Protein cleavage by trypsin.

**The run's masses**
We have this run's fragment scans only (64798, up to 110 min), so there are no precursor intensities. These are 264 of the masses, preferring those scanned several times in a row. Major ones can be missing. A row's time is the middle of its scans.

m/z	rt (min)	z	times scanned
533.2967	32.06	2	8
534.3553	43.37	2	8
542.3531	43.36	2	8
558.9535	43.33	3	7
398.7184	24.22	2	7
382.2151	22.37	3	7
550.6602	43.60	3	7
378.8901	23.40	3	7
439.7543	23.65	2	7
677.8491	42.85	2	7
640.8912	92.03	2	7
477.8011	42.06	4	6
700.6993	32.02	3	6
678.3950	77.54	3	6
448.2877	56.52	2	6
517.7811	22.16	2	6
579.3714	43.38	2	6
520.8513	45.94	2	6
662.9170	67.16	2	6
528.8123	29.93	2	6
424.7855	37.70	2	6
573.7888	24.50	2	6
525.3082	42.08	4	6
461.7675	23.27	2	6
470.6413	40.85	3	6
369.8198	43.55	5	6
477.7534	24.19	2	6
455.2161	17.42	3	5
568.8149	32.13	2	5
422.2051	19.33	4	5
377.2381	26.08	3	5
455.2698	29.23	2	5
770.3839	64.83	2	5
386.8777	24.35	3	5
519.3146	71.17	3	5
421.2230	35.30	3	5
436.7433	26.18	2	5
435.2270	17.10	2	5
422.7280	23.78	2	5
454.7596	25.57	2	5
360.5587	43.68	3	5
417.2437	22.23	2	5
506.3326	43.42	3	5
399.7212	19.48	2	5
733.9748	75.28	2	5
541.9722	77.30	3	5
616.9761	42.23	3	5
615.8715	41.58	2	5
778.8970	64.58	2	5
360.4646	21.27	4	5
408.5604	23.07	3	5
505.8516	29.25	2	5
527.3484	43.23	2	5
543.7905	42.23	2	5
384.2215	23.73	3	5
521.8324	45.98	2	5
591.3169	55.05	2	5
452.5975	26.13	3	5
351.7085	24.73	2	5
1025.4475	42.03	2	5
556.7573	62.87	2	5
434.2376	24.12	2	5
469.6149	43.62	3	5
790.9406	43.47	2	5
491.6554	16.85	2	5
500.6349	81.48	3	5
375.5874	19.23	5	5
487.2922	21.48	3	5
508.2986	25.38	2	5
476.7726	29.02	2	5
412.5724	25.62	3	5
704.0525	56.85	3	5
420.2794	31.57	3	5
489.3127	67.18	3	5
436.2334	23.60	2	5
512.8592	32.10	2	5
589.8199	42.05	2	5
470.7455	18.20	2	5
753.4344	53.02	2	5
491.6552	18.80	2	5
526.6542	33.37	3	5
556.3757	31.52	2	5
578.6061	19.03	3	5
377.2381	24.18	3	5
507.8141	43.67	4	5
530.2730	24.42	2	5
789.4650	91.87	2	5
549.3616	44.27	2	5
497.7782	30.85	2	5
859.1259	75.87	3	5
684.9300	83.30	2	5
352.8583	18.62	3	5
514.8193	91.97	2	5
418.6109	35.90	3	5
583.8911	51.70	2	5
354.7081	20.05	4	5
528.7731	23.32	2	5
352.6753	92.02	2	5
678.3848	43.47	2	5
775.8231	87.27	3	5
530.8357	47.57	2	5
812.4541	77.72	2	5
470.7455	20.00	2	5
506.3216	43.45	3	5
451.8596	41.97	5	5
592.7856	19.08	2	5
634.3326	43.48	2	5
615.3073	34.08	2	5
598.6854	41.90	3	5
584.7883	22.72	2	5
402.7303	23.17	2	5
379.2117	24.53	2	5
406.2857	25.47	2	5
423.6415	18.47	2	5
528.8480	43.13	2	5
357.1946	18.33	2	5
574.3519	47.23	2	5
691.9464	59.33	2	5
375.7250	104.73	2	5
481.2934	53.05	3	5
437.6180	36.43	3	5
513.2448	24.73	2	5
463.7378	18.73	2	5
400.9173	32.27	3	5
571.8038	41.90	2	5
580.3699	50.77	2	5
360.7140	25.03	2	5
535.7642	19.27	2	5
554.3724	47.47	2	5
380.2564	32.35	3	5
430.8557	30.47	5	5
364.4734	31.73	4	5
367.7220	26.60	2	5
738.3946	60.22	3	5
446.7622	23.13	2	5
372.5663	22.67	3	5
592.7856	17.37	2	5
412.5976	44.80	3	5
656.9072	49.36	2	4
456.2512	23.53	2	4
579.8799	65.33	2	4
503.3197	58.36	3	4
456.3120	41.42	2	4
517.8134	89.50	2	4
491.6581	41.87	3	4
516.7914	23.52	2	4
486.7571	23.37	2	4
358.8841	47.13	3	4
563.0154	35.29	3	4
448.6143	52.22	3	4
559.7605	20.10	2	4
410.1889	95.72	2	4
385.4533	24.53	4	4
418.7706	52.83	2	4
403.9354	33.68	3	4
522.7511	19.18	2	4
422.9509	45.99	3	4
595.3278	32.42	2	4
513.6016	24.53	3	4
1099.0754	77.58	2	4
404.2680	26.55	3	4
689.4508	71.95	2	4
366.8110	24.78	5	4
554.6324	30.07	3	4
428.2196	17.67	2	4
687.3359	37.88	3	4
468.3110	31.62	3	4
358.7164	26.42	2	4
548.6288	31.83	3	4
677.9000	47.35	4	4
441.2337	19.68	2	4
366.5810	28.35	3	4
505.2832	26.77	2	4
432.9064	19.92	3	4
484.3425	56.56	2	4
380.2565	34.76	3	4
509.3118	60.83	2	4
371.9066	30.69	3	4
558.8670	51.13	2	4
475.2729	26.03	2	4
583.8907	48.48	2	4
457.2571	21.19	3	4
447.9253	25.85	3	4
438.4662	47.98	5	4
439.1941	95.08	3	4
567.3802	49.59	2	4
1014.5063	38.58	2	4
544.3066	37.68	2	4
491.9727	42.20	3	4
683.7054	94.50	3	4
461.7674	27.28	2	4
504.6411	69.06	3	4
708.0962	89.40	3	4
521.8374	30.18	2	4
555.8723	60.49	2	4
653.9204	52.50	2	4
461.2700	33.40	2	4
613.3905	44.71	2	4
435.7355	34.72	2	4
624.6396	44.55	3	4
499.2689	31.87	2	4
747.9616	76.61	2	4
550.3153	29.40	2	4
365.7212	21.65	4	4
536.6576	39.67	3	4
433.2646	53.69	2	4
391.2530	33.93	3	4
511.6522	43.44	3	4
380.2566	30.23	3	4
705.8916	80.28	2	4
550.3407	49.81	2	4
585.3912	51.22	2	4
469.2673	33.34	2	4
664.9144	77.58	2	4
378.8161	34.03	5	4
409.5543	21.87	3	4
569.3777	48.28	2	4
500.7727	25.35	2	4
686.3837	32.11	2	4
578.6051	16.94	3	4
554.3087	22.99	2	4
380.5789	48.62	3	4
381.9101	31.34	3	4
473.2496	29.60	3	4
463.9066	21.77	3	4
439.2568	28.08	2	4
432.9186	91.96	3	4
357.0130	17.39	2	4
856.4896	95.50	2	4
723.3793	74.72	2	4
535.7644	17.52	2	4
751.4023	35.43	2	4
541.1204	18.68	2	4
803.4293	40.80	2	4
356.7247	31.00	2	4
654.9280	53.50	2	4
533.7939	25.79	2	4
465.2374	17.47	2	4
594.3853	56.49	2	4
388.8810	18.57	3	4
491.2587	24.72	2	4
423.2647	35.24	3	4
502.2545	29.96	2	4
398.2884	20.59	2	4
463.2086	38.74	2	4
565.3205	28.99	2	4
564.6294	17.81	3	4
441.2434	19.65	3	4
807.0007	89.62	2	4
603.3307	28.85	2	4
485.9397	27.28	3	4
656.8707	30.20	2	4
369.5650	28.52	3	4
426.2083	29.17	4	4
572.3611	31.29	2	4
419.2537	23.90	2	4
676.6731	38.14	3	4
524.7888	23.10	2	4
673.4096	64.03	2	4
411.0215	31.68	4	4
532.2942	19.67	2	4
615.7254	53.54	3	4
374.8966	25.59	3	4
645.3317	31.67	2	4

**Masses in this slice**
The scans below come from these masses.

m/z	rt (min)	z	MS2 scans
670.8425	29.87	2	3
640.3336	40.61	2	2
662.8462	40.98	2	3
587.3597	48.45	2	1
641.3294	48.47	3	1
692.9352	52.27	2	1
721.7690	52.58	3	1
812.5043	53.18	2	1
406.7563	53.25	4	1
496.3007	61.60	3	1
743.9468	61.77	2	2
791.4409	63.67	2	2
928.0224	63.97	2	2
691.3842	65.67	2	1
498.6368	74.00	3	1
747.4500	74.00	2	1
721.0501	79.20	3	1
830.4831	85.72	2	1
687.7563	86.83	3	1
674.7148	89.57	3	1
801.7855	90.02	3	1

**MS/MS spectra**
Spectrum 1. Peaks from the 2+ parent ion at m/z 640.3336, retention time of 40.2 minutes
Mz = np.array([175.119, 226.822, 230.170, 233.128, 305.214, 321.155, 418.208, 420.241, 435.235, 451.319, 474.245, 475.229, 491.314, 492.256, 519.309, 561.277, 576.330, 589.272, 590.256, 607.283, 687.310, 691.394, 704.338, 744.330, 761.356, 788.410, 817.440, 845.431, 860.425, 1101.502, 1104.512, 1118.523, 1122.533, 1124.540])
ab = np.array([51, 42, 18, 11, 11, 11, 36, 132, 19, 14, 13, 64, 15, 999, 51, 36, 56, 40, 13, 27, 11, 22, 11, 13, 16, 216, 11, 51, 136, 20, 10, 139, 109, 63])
Interpretation: [+304.2071]-DVGPN[+0.9840]GPYR
ID confidence: 0.99
Peak identities: 175.119 -> y1+, 305.214 -> tag ion, 321.155 -> y2-NH3+, 418.208 -> y3-NH3+, 420.241 -> b1+, 435.235 -> y3+, 474.245 -> y4-H2O+, 475.229 -> y4-NH3+, 491.314 -> a2+, 492.256 -> y4+, 519.309 -> b2+, 576.330 -> b3+, 590.256 -> y5-NH3+, 607.283 -> y5+, 687.310 -> y6-NH3+, 704.338 -> y6+, 744.330 -> y7-NH3+, 761.356 -> y7+, 788.410 -> b5+, 817.440 -> a6+, 845.431 -> b6+, 860.425 -> y8+

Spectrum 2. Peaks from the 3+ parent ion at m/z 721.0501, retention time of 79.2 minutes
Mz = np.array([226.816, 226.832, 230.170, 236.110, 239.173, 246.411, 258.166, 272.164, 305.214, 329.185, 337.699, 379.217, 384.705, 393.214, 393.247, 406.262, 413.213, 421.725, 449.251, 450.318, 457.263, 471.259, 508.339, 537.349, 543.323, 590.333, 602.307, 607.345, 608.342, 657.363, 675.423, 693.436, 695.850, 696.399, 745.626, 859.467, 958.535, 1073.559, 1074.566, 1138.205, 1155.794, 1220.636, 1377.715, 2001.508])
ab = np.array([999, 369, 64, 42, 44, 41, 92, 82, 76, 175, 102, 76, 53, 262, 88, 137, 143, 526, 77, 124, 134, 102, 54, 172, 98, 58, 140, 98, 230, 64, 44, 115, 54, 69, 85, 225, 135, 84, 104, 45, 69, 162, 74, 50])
Interpretation: [+304.2071]-THNQGVFDVYTPD[-18.0106]ILR
ID confidence: 0.50
Runners-up: [+304.2071]-THNQGVFDVYT[-18.0106]PDILR, 0.35
These differ only in where the modification sits.
Peak identities for the first candidate: 272.164 -> b2++, 305.214 -> tag ion, 329.185 -> b3++, 384.705 -> b4-NH3++, 393.214 -> b4++, 406.262 -> b1+, 413.213 -> b5-NH3++, 421.725 -> b5++, 471.259 -> b6++, 543.323 -> b2+, 602.307 -> b8++, 657.363 -> b3+, 696.399 -> y6+, 859.467 -> y7+, 958.535 -> y8+, 1073.559 -> y9+, 1074.566 -> y9+ isotope, 1220.636 -> y10+

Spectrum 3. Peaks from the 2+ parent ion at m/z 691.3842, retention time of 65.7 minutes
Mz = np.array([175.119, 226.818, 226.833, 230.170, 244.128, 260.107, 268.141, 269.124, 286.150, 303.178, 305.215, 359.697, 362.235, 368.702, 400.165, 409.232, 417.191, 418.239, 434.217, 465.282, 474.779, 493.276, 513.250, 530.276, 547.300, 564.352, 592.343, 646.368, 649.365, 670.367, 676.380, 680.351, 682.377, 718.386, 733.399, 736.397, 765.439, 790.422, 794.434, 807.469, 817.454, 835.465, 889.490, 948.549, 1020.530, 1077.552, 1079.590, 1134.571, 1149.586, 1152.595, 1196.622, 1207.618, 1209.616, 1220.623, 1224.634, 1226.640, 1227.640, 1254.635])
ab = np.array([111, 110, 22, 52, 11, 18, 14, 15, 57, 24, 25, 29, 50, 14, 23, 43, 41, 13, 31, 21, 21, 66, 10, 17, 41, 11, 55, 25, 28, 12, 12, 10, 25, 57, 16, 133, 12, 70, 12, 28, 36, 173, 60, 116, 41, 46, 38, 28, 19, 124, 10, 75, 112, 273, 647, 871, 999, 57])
Interpretation: [+304.2071]-GMVGSVLMQR
ID confidence: 0.99
Peak identities: 175.119 -> y1+, 244.128 -> internal VGS, 286.150 -> y2-NH3+, 303.178 -> y2+, 305.215 -> tag ion, 362.235 -> b1+, 417.191 -> y3-NH3+, 434.217 -> y3+, 465.282 -> a2+, 493.276 -> b2+, 530.276 -> y4-NH3+, 547.300 -> y4+, 564.352 -> a3+, 592.343 -> b3+, 646.368 -> y5+, 649.365 -> b4+, 682.377 -> precursor-H2O++, 718.386 -> b5-H2O+, 733.399 -> y6+, 736.397 -> b5+, 790.422 -> y7+, 807.469 -> a6+, 817.454 -> b6-H2O+, 835.465 -> b6+, 889.490 -> y8+, 948.549 -> b7+, 1020.530 -> y9+, 1079.590 -> b8+

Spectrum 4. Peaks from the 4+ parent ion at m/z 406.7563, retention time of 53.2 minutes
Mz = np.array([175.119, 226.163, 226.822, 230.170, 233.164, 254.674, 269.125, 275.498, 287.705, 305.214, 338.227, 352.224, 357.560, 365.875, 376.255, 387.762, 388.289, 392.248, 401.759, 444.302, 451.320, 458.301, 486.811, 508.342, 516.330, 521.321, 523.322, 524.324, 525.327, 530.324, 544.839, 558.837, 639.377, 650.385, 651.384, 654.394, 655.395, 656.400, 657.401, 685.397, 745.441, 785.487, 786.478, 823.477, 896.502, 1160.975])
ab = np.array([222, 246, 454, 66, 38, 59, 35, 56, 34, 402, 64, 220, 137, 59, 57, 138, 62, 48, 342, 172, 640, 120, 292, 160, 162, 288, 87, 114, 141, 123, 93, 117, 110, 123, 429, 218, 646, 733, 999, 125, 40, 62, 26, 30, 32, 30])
Interpretation: [+304.2071]-IREVIGSGGK[+304.2071]
ID confidence: 0.99
Peak identities: 226.163 -> y1++, 254.674 -> y2++, 287.705 -> b2++, 305.214 -> tag ion, 352.224 -> b3++, 401.759 -> b4++, 451.320 -> y1+, 458.301 -> b5++, 486.811 -> b6++, 508.342 -> y2+, 521.321 -> b7-H2O++, 530.324 -> b7++, 558.837 -> b8++, 785.487 -> b4-NH3+

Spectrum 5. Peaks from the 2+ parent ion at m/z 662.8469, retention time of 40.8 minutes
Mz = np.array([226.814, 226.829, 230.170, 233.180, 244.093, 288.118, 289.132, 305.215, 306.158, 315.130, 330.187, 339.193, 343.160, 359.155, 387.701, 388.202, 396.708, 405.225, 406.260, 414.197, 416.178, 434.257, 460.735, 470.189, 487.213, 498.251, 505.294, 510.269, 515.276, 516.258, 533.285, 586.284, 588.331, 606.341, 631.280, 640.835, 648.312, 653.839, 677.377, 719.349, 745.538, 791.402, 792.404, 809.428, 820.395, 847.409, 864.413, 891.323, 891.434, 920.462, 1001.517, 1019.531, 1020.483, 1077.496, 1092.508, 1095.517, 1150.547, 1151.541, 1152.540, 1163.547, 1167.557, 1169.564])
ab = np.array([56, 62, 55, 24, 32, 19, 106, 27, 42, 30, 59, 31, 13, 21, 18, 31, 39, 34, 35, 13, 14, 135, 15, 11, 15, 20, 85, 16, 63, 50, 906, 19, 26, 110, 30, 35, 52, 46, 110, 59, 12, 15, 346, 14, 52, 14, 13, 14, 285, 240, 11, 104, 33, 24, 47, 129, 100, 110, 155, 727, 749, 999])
Interpretation: [+304.2071]-EATADQVMR
ID confidence: 0.99
Peak identities: 244.093 -> internal DQ, 288.118 -> internal TAD, 289.132 -> y2-NH3+, 305.215 -> tag ion, 306.158 -> y2+, 315.130 -> internal ADQ, 343.160 -> internal DQV, 359.155 -> internal ATAD, 388.202 -> y3-NH3+, 405.225 -> y3+, 406.260 -> a1+, 414.197 -> internal ADQV, 416.178 -> internal TADQ, 434.257 -> b1+, 505.294 -> b2+, 515.276 -> y4-H2O+, 516.258 -> y4-NH3+, 533.285 -> y4+, 588.331 -> b3-H2O+, 606.341 -> b3+, 631.280 -> y5-NH3+, 648.312 -> y5+, 653.839 -> precursor-H2O++, 677.377 -> b4+, 719.349 -> y6+, 792.404 -> b5+, 820.395 -> y7+, 891.434 -> y8+, 920.462 -> b6+, 1001.517 -> b7-H2O+, 1019.531 -> b7+

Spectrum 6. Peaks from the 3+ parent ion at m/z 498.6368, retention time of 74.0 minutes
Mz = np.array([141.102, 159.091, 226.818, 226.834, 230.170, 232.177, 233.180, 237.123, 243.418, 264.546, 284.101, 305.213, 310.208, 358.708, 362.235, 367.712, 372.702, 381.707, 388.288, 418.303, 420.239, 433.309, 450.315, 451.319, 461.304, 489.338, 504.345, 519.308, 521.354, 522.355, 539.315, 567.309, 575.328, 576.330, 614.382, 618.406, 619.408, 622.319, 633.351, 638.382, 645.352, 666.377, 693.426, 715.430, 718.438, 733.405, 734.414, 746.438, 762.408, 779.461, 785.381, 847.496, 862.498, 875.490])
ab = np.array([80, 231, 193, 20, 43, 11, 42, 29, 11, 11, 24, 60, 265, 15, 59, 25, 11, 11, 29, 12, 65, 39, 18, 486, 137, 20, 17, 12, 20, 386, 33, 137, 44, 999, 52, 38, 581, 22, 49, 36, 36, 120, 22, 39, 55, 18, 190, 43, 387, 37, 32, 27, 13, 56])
Interpretation: [+304.2071]-GVDWLPAK[+304.2071]
ID confidence: 0.99
Peak identities: 159.091 -> Imm-W, 305.213 -> tag ion, 310.208 -> y3++, 362.235 -> b1+, 433.309 -> a2+, 451.319 -> y1+, 461.304 -> b2+, 504.345 -> y2-H2O+, 522.355 -> y2+, 576.330 -> b3+, 619.408 -> y3+, 734.414 -> a4+, 762.408 -> b4+, 847.496 -> a5+, 875.490 -> b5+

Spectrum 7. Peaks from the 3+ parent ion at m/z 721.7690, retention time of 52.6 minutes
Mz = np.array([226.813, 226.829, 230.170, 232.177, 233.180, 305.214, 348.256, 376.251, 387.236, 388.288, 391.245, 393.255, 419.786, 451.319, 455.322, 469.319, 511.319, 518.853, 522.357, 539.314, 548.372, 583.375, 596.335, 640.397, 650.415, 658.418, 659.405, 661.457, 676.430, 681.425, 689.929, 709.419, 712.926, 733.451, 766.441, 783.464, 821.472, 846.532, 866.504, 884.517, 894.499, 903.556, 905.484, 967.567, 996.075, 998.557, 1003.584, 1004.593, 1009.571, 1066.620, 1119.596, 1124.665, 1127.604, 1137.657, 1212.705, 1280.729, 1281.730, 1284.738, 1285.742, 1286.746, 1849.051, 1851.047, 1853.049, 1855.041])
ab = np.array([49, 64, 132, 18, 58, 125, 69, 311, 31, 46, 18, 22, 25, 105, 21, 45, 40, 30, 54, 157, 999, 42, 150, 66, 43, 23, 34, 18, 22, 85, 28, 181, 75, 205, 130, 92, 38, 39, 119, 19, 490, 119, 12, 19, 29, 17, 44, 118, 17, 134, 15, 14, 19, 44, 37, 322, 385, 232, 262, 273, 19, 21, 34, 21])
Interpretation: [+304.2071]-TK[+304.2071]VVENYAQAK[+304.2071]
ID confidence: 0.90
Peak identities: 305.214 -> tag ion, 419.786 -> b2++, 451.319 -> y1+, 469.319 -> b3++, 518.853 -> b4++, 522.357 -> y2+, 583.375 -> b5++, 640.397 -> b6++, 650.415 -> y3+, 712.926 -> b7-H2O++, 821.472 -> b9++, 884.517 -> y5+, 998.557 -> y6+, 1127.604 -> y7+
Probably co-isolated: [+304.2071]-AYGLGQPK[+304.2071]/2 at m/z 721.44, with 539.314 -> b2+, 548.372 -> y2+, 596.335 -> b3+, 676.430 -> y3+, 709.419 -> b4+, 733.451 -> y4+, 766.441 -> b5+, 846.532 -> y5+, 894.499 -> b6+, 903.556 -> y6+, 1066.620 -> y7+

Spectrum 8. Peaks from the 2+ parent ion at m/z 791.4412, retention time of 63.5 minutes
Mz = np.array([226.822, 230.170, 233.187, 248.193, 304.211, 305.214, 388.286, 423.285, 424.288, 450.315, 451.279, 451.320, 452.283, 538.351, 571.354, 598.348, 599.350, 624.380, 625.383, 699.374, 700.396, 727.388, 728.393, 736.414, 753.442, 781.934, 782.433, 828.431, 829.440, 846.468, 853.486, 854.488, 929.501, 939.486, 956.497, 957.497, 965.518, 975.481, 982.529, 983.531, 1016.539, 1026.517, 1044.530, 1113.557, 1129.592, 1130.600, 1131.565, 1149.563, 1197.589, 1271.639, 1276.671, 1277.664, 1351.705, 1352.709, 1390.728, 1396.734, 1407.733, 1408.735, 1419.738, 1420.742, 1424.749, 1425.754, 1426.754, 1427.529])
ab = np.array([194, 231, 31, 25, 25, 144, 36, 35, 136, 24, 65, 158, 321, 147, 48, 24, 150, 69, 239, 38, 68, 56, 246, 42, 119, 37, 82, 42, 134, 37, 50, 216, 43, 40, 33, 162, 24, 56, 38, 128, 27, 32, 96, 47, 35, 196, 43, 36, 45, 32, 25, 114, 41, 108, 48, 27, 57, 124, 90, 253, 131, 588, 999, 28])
Interpretation: [+304.2071]-FFETQSSK[+304.2071]
ID confidence: 0.99
Peak identities: 305.214 -> tag ion, 424.288 -> a1+, 451.320 -> y1+, 452.283 -> b1+, 538.351 -> y2+, 571.354 -> a2+, 599.350 -> b2+, 625.383 -> y3+, 700.396 -> a3+, 728.393 -> b3+, 736.414 -> y4-NH3+, 753.442 -> y4+, 782.433 -> precursor-H2O++, 829.440 -> b4+, 854.488 -> y5+, 929.501 -> a5+, 939.486 -> b5-H2O+, 957.497 -> b5+, 965.518 -> y6-H2O+, 983.531 -> y6+, 1016.539 -> a6+, 1026.517 -> b6-H2O+, 1044.530 -> b6+, 1113.557 -> b7-H2O+, 1130.600 -> y7+, 1131.565 -> b7+

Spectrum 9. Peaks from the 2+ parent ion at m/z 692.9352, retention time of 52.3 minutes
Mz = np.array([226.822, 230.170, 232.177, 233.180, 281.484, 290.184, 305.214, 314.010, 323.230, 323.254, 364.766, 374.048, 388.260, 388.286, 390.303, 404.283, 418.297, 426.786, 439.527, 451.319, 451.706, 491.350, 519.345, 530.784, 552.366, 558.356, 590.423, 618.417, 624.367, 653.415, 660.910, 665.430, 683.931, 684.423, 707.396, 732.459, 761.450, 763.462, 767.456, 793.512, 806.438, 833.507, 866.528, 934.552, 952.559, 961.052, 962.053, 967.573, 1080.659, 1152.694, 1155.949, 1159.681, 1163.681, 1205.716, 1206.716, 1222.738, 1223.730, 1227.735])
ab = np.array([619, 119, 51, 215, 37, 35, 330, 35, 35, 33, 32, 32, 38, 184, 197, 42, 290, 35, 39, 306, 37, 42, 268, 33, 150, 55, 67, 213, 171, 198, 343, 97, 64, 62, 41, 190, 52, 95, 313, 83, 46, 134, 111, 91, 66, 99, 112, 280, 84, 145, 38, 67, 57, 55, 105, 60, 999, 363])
Interpretation: [+304.2071]-LTVNTTK[+304.2071]
ID confidence: 0.99
Peak identities: 305.214 -> tag ion, 390.303 -> a1+, 418.297 -> b1+, 451.319 -> y1+, 491.350 -> a2+, 519.345 -> b2+, 552.366 -> y2+, 590.423 -> a3+, 618.417 -> b3+, 653.415 -> y3+, 683.931 -> precursor-H2O++, 684.423 -> precursor-NH3++, 732.459 -> b4+, 767.456 -> y4+, 833.507 -> b5+, 866.528 -> y5+, 934.552 -> b6+, 967.573 -> y6+

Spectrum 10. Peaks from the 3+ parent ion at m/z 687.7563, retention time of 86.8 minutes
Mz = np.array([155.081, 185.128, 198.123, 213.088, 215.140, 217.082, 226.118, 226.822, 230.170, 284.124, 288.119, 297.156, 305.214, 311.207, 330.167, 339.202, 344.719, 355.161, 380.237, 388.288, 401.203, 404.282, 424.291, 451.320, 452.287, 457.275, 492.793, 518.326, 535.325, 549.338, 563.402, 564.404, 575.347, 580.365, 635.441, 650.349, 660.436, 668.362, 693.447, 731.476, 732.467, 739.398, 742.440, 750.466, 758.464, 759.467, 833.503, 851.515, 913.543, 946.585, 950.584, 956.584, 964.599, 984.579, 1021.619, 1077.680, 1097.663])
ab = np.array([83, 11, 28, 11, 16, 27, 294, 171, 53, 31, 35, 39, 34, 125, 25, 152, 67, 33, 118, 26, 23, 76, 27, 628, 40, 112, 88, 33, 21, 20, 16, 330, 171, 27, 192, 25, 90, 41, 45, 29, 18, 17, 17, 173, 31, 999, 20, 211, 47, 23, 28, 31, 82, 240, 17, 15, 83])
Interpretation: [+304.2071]-VNGIAPGAILTDALK[+304.2071]
ID confidence: 0.99
Peak identities: 155.081 -> internal PG, 185.128 -> internal IA, 215.140 -> internal LT, 217.082 -> internal TD, 226.118 -> internal APG, 288.119 -> internal TDA, 297.156 -> internal APGA, 305.214 -> tag ion, 330.167 -> internal LTD, 339.202 -> internal GIAP, 401.203 -> internal LTDA, 404.282 -> b1+, 451.320 -> y1+, 452.287 -> internal PGAIL, 518.326 -> b2+, 564.404 -> y2+, 575.347 -> b3+, 635.441 -> y3+, 731.476 -> a5+, 742.440 -> b5-NH3+, 750.466 -> y4+, 759.467 -> b5+, 833.503 -> y5-H2O+, 851.515 -> y5+, 913.543 -> b7+, 946.585 -> y6-H2O+, 956.584 -> a8+, 964.599 -> y6+, 984.579 -> b8+, 1077.680 -> y7+, 1097.663 -> b9+

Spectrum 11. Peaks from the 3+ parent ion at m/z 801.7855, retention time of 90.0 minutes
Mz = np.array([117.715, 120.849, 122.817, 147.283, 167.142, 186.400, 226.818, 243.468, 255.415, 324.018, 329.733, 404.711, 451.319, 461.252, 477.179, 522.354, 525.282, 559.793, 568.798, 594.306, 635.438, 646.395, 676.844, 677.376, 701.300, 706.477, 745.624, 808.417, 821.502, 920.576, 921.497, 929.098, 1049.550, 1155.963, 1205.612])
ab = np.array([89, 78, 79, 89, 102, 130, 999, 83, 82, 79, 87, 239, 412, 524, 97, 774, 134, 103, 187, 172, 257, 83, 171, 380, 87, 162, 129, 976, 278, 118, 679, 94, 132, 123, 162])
Interpretation: [+304.2071]-TAAEMIQSSFLVDAIAK[+304.2071]
ID confidence: 0.99
Peak identities: 451.319 -> y1+, 522.354 -> y2+, 635.438 -> y3+, 677.376 -> b4+, 706.477 -> y4+, 808.417 -> b5+, 821.502 -> y5+, 920.576 -> y6+, 921.497 -> b6+, 1049.550 -> b7+, 1205.612 -> b9-H2O+

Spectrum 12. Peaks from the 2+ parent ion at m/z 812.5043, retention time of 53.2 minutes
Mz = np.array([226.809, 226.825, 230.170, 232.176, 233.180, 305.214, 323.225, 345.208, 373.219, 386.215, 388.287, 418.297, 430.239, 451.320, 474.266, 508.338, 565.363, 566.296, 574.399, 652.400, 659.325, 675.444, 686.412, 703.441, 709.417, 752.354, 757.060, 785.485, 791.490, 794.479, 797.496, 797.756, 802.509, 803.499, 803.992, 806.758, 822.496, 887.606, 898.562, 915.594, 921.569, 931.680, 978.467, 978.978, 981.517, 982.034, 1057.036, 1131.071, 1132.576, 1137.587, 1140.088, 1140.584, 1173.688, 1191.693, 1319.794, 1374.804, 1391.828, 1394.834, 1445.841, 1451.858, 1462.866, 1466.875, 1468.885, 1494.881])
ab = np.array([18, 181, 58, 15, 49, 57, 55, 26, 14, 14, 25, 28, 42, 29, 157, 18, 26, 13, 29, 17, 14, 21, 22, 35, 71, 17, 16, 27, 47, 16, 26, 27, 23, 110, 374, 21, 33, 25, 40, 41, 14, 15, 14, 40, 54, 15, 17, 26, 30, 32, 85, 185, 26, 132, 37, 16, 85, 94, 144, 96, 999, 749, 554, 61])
Interpretation: [+304.2071]-IREVIGSGGK[+304.2071]
ID confidence: 0.99
Peak identities: 305.214 -> tag ion, 418.297 -> b1+, 451.320 -> y1+, 508.338 -> y2+, 565.363 -> y3+, 574.399 -> b2+, 652.400 -> y4+, 675.444 -> a3+, 686.412 -> b3-NH3+, 703.441 -> b3+, 709.417 -> y5+, 785.485 -> b4-NH3+, 802.509 -> b4+, 803.499 -> precursor-H2O++, 803.992 -> precursor-NH3++, 822.496 -> y6+, 898.562 -> b5-NH3+, 915.594 -> b5+, 921.569 -> y7+, 1173.688 -> b9+

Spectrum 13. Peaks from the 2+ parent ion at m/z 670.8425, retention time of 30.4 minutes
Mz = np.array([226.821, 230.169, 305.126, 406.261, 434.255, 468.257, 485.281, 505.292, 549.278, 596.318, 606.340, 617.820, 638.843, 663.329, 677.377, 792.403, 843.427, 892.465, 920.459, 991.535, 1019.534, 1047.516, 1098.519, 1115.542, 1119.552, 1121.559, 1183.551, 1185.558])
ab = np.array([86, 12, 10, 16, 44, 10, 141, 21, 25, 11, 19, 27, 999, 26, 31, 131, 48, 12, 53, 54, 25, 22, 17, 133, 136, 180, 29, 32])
Against scan 5, the neutral mass is about 15.99 Da heavier. Recurring here: that scan's b1+, b2+, b3+, b4+, b5+, b6+ and b7+. Moved by the same mass: that scan's y4+ to 549.278.
Interpretation: [+304.2071]-EATADQVM[+15.9949]R
ID confidence: 0.99
Peak identities: 305.126 -> y2-NH3+, 406.261 -> a1+, 434.255 -> b1+, 485.281 -> y4-CH4SO+, 505.292 -> b2+, 549.278 -> y4+, 606.340 -> b3+, 638.843 -> precursor-CH4SO++, 677.377 -> b4+, 792.403 -> b5+, 843.427 -> y8-CH4SO+, 892.465 -> a6+, 920.459 -> b6+, 991.535 -> a7+, 1019.534 -> b7+

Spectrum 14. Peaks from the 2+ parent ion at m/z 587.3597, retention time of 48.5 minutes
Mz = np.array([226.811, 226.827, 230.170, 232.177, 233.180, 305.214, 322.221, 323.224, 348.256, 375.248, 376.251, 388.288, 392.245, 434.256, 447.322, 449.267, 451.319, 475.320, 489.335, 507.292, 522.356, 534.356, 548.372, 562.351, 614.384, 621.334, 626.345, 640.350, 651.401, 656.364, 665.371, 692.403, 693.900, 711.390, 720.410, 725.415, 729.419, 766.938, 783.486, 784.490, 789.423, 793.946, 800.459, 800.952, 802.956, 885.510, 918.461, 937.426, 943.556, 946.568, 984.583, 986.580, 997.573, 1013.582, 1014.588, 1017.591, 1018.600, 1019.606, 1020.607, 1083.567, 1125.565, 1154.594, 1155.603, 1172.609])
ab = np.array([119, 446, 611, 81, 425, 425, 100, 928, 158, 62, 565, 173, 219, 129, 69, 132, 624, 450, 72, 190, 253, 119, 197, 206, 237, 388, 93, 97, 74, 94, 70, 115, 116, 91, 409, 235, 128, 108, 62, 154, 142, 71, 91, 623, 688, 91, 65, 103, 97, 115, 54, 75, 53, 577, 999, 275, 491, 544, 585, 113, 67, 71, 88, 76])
Interpretation: none found

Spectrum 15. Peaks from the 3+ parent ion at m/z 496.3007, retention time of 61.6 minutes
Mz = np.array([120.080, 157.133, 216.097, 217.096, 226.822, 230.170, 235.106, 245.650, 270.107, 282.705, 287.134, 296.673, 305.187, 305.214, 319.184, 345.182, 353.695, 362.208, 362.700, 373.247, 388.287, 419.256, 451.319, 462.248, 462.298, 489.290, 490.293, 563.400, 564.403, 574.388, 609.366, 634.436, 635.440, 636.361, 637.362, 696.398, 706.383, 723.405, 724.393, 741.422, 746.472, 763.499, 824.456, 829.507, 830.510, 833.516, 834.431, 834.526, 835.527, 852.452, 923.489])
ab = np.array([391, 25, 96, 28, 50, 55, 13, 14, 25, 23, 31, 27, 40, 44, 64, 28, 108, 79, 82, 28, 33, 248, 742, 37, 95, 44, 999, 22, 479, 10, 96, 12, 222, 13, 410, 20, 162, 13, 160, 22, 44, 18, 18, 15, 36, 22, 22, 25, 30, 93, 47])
Interpretation: [+304.2071]-NAFSQALK[+304.2071]
ID confidence: 0.99
Peak identities: 120.080 -> Imm-F, 216.097 -> internal SQ, 217.096 -> internal FS-H2O, 235.106 -> internal FS, 282.705 -> y2++, 287.134 -> internal SQA, 305.214 -> tag ion, 419.256 -> b1+, 451.319 -> y1+, 462.298 -> a2+, 490.293 -> b2+, 564.403 -> y2+, 609.366 -> a3+, 635.440 -> y3+, 637.362 -> b3+, 696.398 -> a4+, 706.383 -> b4-H2O+, 724.393 -> b4+, 746.472 -> y4-NH3+, 763.499 -> y4+, 824.456 -> a5+, 852.452 -> b5+, 923.489 -> b6+

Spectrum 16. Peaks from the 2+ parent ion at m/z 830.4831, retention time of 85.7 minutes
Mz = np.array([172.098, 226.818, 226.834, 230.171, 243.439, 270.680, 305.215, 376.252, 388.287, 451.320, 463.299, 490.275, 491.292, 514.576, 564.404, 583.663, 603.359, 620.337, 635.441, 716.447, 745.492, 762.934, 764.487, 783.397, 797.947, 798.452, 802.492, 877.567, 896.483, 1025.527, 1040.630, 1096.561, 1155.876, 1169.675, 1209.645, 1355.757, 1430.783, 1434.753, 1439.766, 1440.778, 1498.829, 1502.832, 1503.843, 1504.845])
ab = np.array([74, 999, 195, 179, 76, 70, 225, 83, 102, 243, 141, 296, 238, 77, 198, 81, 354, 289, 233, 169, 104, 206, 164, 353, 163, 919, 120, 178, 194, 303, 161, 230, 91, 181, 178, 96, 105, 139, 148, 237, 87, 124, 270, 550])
Interpretation: [+304.2071]-WEYLEALK[+304.2071]
ID confidence: 0.99
Peak identities: 305.215 -> tag ion, 451.320 -> y1+, 463.299 -> a1+, 491.292 -> b1+, 564.404 -> y2+, 620.337 -> b2+, 635.441 -> y3+, 764.487 -> y4+, 783.397 -> b3+, 877.567 -> y5+, 896.483 -> b4+, 1025.527 -> b5+, 1040.630 -> y6+, 1096.561 -> b6+, 1169.675 -> y7+, 1209.645 -> b7+

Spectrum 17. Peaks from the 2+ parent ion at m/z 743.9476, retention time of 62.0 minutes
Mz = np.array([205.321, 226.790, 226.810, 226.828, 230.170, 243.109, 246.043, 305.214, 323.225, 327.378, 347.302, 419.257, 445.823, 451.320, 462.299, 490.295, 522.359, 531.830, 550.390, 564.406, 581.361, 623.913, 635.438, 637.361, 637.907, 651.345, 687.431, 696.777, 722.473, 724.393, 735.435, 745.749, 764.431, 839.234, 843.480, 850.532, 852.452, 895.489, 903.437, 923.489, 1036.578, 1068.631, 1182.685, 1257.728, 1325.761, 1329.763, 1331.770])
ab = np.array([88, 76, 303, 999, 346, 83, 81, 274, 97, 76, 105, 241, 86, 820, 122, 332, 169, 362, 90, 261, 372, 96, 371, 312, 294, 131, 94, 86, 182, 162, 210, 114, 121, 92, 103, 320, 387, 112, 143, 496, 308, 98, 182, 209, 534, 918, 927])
Same neutral mass as scan 15, in a different charge state and at about the same time. Recurring here: scan 15's b2+, b3+, b4+, b5+, b6+, y1+, y2+ and y3+.
Interpretation: [+304.2071]-NAFSQALK[+304.2071]
ID confidence: 0.99
Peak identities: 305.214 -> tag ion, 419.257 -> b1+, 451.320 -> y1+, 462.299 -> a2+, 490.295 -> b2+, 564.406 -> y2+, 635.438 -> y3+, 637.361 -> b3+, 724.393 -> b4+, 735.435 -> precursor-NH3++, 850.532 -> y5+, 852.452 -> b5+, 895.489 -> a6+, 923.489 -> b6+, 1036.578 -> b7+, 1068.631 -> y7+

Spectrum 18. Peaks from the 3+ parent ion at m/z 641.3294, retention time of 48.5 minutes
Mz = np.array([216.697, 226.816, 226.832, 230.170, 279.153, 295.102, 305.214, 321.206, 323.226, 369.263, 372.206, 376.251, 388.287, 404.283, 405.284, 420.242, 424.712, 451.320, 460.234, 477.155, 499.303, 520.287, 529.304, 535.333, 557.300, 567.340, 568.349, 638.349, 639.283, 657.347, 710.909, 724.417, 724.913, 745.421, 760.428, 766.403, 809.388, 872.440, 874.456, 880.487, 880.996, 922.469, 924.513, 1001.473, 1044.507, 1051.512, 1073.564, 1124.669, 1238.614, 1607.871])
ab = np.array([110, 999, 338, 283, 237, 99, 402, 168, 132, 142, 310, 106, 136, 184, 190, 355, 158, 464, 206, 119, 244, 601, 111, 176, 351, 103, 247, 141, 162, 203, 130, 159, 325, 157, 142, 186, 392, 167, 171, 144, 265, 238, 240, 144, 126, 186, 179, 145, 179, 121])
Interpretation: [+304.2071]-DHYQAQEQLESLR isolated at M+1
ID confidence: 0.99
Peak identities: 279.153 -> b2++, 305.214 -> tag ion, 420.242 -> b1+, 424.712 -> b4++, 460.234 -> b5++, 529.304 -> a2+, 557.300 -> b2+, 745.421 -> y6+, 874.456 -> y7+, 1073.564 -> y9+

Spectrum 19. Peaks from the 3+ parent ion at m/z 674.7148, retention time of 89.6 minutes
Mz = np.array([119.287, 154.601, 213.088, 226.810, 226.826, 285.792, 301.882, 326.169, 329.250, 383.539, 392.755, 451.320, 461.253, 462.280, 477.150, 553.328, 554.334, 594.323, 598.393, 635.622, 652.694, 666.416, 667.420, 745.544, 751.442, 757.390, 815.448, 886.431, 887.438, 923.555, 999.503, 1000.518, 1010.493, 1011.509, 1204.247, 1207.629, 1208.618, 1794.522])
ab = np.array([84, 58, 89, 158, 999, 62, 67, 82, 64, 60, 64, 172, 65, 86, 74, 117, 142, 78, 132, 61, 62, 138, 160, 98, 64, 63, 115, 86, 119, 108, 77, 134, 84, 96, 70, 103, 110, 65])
Interpretation: [+304.2071]-GMTYELVPDLFK[+304.2071] isolated at M+1
ID confidence: 0.99
Peak identities: 451.320 -> y1+, 462.280 -> y5++, 594.323 -> b3+, 598.393 -> y2+, 757.390 -> b4+, 886.431 -> b5+, 887.438 -> b5+ isotope, 923.555 -> y5+

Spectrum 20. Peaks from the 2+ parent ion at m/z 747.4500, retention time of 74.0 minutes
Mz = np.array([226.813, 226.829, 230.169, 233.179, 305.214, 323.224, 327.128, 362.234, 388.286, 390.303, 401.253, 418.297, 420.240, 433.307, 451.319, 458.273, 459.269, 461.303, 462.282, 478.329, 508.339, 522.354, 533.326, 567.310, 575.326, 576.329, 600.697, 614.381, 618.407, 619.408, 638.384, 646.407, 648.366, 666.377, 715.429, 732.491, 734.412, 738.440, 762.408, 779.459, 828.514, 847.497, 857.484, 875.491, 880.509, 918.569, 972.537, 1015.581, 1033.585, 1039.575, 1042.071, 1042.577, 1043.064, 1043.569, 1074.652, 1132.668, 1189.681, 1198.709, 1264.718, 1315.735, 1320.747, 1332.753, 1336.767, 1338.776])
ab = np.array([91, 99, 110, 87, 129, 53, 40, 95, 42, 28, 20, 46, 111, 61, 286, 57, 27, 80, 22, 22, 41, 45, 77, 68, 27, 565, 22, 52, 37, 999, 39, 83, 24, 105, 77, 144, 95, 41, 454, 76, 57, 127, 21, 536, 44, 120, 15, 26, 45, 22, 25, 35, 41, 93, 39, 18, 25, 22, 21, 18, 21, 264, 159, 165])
The same neutral mass as scan 6, in a different charge state and at about the same time. Recurring here: that scan's b1+, b2+, b3+, b4+, b5+, y1+, y2+ and y3+.
Interpretation: [+304.2071]-GVDWLPAK[+304.2071]
ID confidence: 0.99
Peak identities: 305.214 -> tag ion, 362.234 -> b1+, 433.307 -> a2+, 451.319 -> y1+, 461.303 -> b2+, 522.354 -> y2+, 576.329 -> b3+, 619.408 -> y3+, 732.491 -> y4+, 734.412 -> a4+, 738.440 -> precursor-H2O++, 762.408 -> b4+, 847.497 -> a5+, 857.484 -> b5-H2O+, 875.491 -> b5+, 918.569 -> y5+, 972.537 -> b6+, 1015.581 -> y6-H2O+, 1132.668 -> y7+

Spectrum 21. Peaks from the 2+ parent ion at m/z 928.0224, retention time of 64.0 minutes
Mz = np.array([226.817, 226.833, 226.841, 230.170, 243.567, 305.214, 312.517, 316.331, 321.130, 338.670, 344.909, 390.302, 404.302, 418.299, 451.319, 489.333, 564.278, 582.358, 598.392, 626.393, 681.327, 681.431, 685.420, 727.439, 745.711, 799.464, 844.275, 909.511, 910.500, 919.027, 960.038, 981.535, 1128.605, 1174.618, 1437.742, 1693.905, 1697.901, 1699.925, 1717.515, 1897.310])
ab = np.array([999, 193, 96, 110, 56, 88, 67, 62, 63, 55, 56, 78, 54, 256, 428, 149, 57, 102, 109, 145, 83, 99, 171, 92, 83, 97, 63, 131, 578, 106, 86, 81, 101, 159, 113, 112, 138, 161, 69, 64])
Interpretation: [+304.2071]-IAHTFANDVMK[+304.2071]
ID confidence: 0.99
Peak identities: 305.214 -> tag ion, 390.302 -> a1+, 418.299 -> b1+, 451.319 -> y1+, 489.333 -> b2+, 582.358 -> y2+, 598.392 -> a3+, 626.393 -> b3+, 681.431 -> y3+, 727.439 -> b4+, 910.500 -> y5+, 919.027 -> precursor-H2O++, 981.535 -> y6+, 1128.605 -> y7+, 1174.618 -> b8+, 1437.742 -> y10+

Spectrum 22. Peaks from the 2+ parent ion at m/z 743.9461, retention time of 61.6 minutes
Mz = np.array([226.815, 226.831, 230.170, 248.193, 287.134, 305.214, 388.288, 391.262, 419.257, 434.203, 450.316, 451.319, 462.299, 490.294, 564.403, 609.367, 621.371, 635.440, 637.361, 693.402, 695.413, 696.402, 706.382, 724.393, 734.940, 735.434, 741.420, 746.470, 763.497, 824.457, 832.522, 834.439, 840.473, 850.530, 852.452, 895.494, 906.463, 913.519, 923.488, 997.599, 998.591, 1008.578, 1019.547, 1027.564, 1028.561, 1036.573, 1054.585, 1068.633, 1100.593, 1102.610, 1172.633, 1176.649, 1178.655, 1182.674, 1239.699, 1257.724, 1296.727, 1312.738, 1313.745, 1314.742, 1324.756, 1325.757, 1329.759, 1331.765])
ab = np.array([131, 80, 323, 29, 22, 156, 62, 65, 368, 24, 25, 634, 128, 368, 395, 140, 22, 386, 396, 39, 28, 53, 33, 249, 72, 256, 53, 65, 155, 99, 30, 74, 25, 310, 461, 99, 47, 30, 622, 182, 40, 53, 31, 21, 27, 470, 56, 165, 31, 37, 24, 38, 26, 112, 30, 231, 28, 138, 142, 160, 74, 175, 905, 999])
Same neutral mass as scan 15, in a different charge state and at about the same time. Shared peaks include scan 15's b3+, b4+, b5+, b6+, y1+, y2+, y3+ and y4+.
Interpretation: [+304.2071]-NAFSQALK[+304.2071]
ID confidence: 0.99
Peak identities: 287.134 -> internal SQA, 305.214 -> tag ion, 391.262 -> a1+, 419.257 -> b1+, 434.203 -> internal AFSQ, 451.319 -> y1+, 462.299 -> a2+, 490.294 -> b2+, 564.403 -> y2+, 609.367 -> a3+, 635.440 -> y3+, 637.361 -> b3+, 696.402 -> a4+, 706.382 -> b4-H2O+, 724.393 -> b4+, 734.940 -> precursor-H2O++, 735.434 -> precursor-NH3++, 746.470 -> y4-NH3+, 763.497 -> y4+, 824.457 -> a5+, 832.522 -> y5-H2O+, 834.439 -> b5-H2O+, 850.530 -> y5+, 852.452 -> b5+, 895.494 -> a6+, 906.463 -> b6-NH3+, 923.488 -> b6+, 997.599 -> y6+, 1008.578 -> a7+, 1019.547 -> b7-NH3+, 1036.573 -> b7+, 1068.633 -> y7+

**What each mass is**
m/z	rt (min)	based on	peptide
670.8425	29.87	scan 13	[+304.2071]-EATADQVM[+15.9949]R
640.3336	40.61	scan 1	[+304.2071]-DVGPN[+0.9840]GPYR
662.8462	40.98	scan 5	[+304.2071]-EATADQVMR
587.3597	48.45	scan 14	unknown
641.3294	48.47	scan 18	[+304.2071]-DHYQAQEQLESLR isolated at M+1
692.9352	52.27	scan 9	[+304.2071]-LTVNTTK[+304.2071]
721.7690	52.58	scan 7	[+304.2071]-TK[+304.2071]VVENYAQAK[+304.2071]
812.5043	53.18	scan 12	[+304.2071]-IREVIGSGGK[+304.2071]
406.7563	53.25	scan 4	[+304.2071]-IREVIGSGGK[+304.2071]
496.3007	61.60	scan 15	[+304.2071]-NAFSQALK[+304.2071]
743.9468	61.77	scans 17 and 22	[+304.2071]-NAFSQALK[+304.2071]
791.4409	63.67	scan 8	[+304.2071]-FFETQSSK[+304.2071]
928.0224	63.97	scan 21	[+304.2071]-IAHTFANDVMK[+304.2071]
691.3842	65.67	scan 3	[+304.2071]-GMVGSVLMQR
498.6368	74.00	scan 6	[+304.2071]-GVDWLPAK[+304.2071]
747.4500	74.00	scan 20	[+304.2071]-GVDWLPAK[+304.2071]
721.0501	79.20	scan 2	[+304.2071]-THNQGVFDVYTPD[-18.0106]ILR (site uncertain)
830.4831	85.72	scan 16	[+304.2071]-WEYLEALK[+304.2071]
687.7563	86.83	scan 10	[+304.2071]-VNGIAPGAILTDALK[+304.2071]
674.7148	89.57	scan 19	[+304.2071]-GMTYELVPDLFK[+304.2071] isolated at M+1
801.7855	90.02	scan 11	[+304.2071]-TAAEMIQSSFLVDAIAK[+304.2071]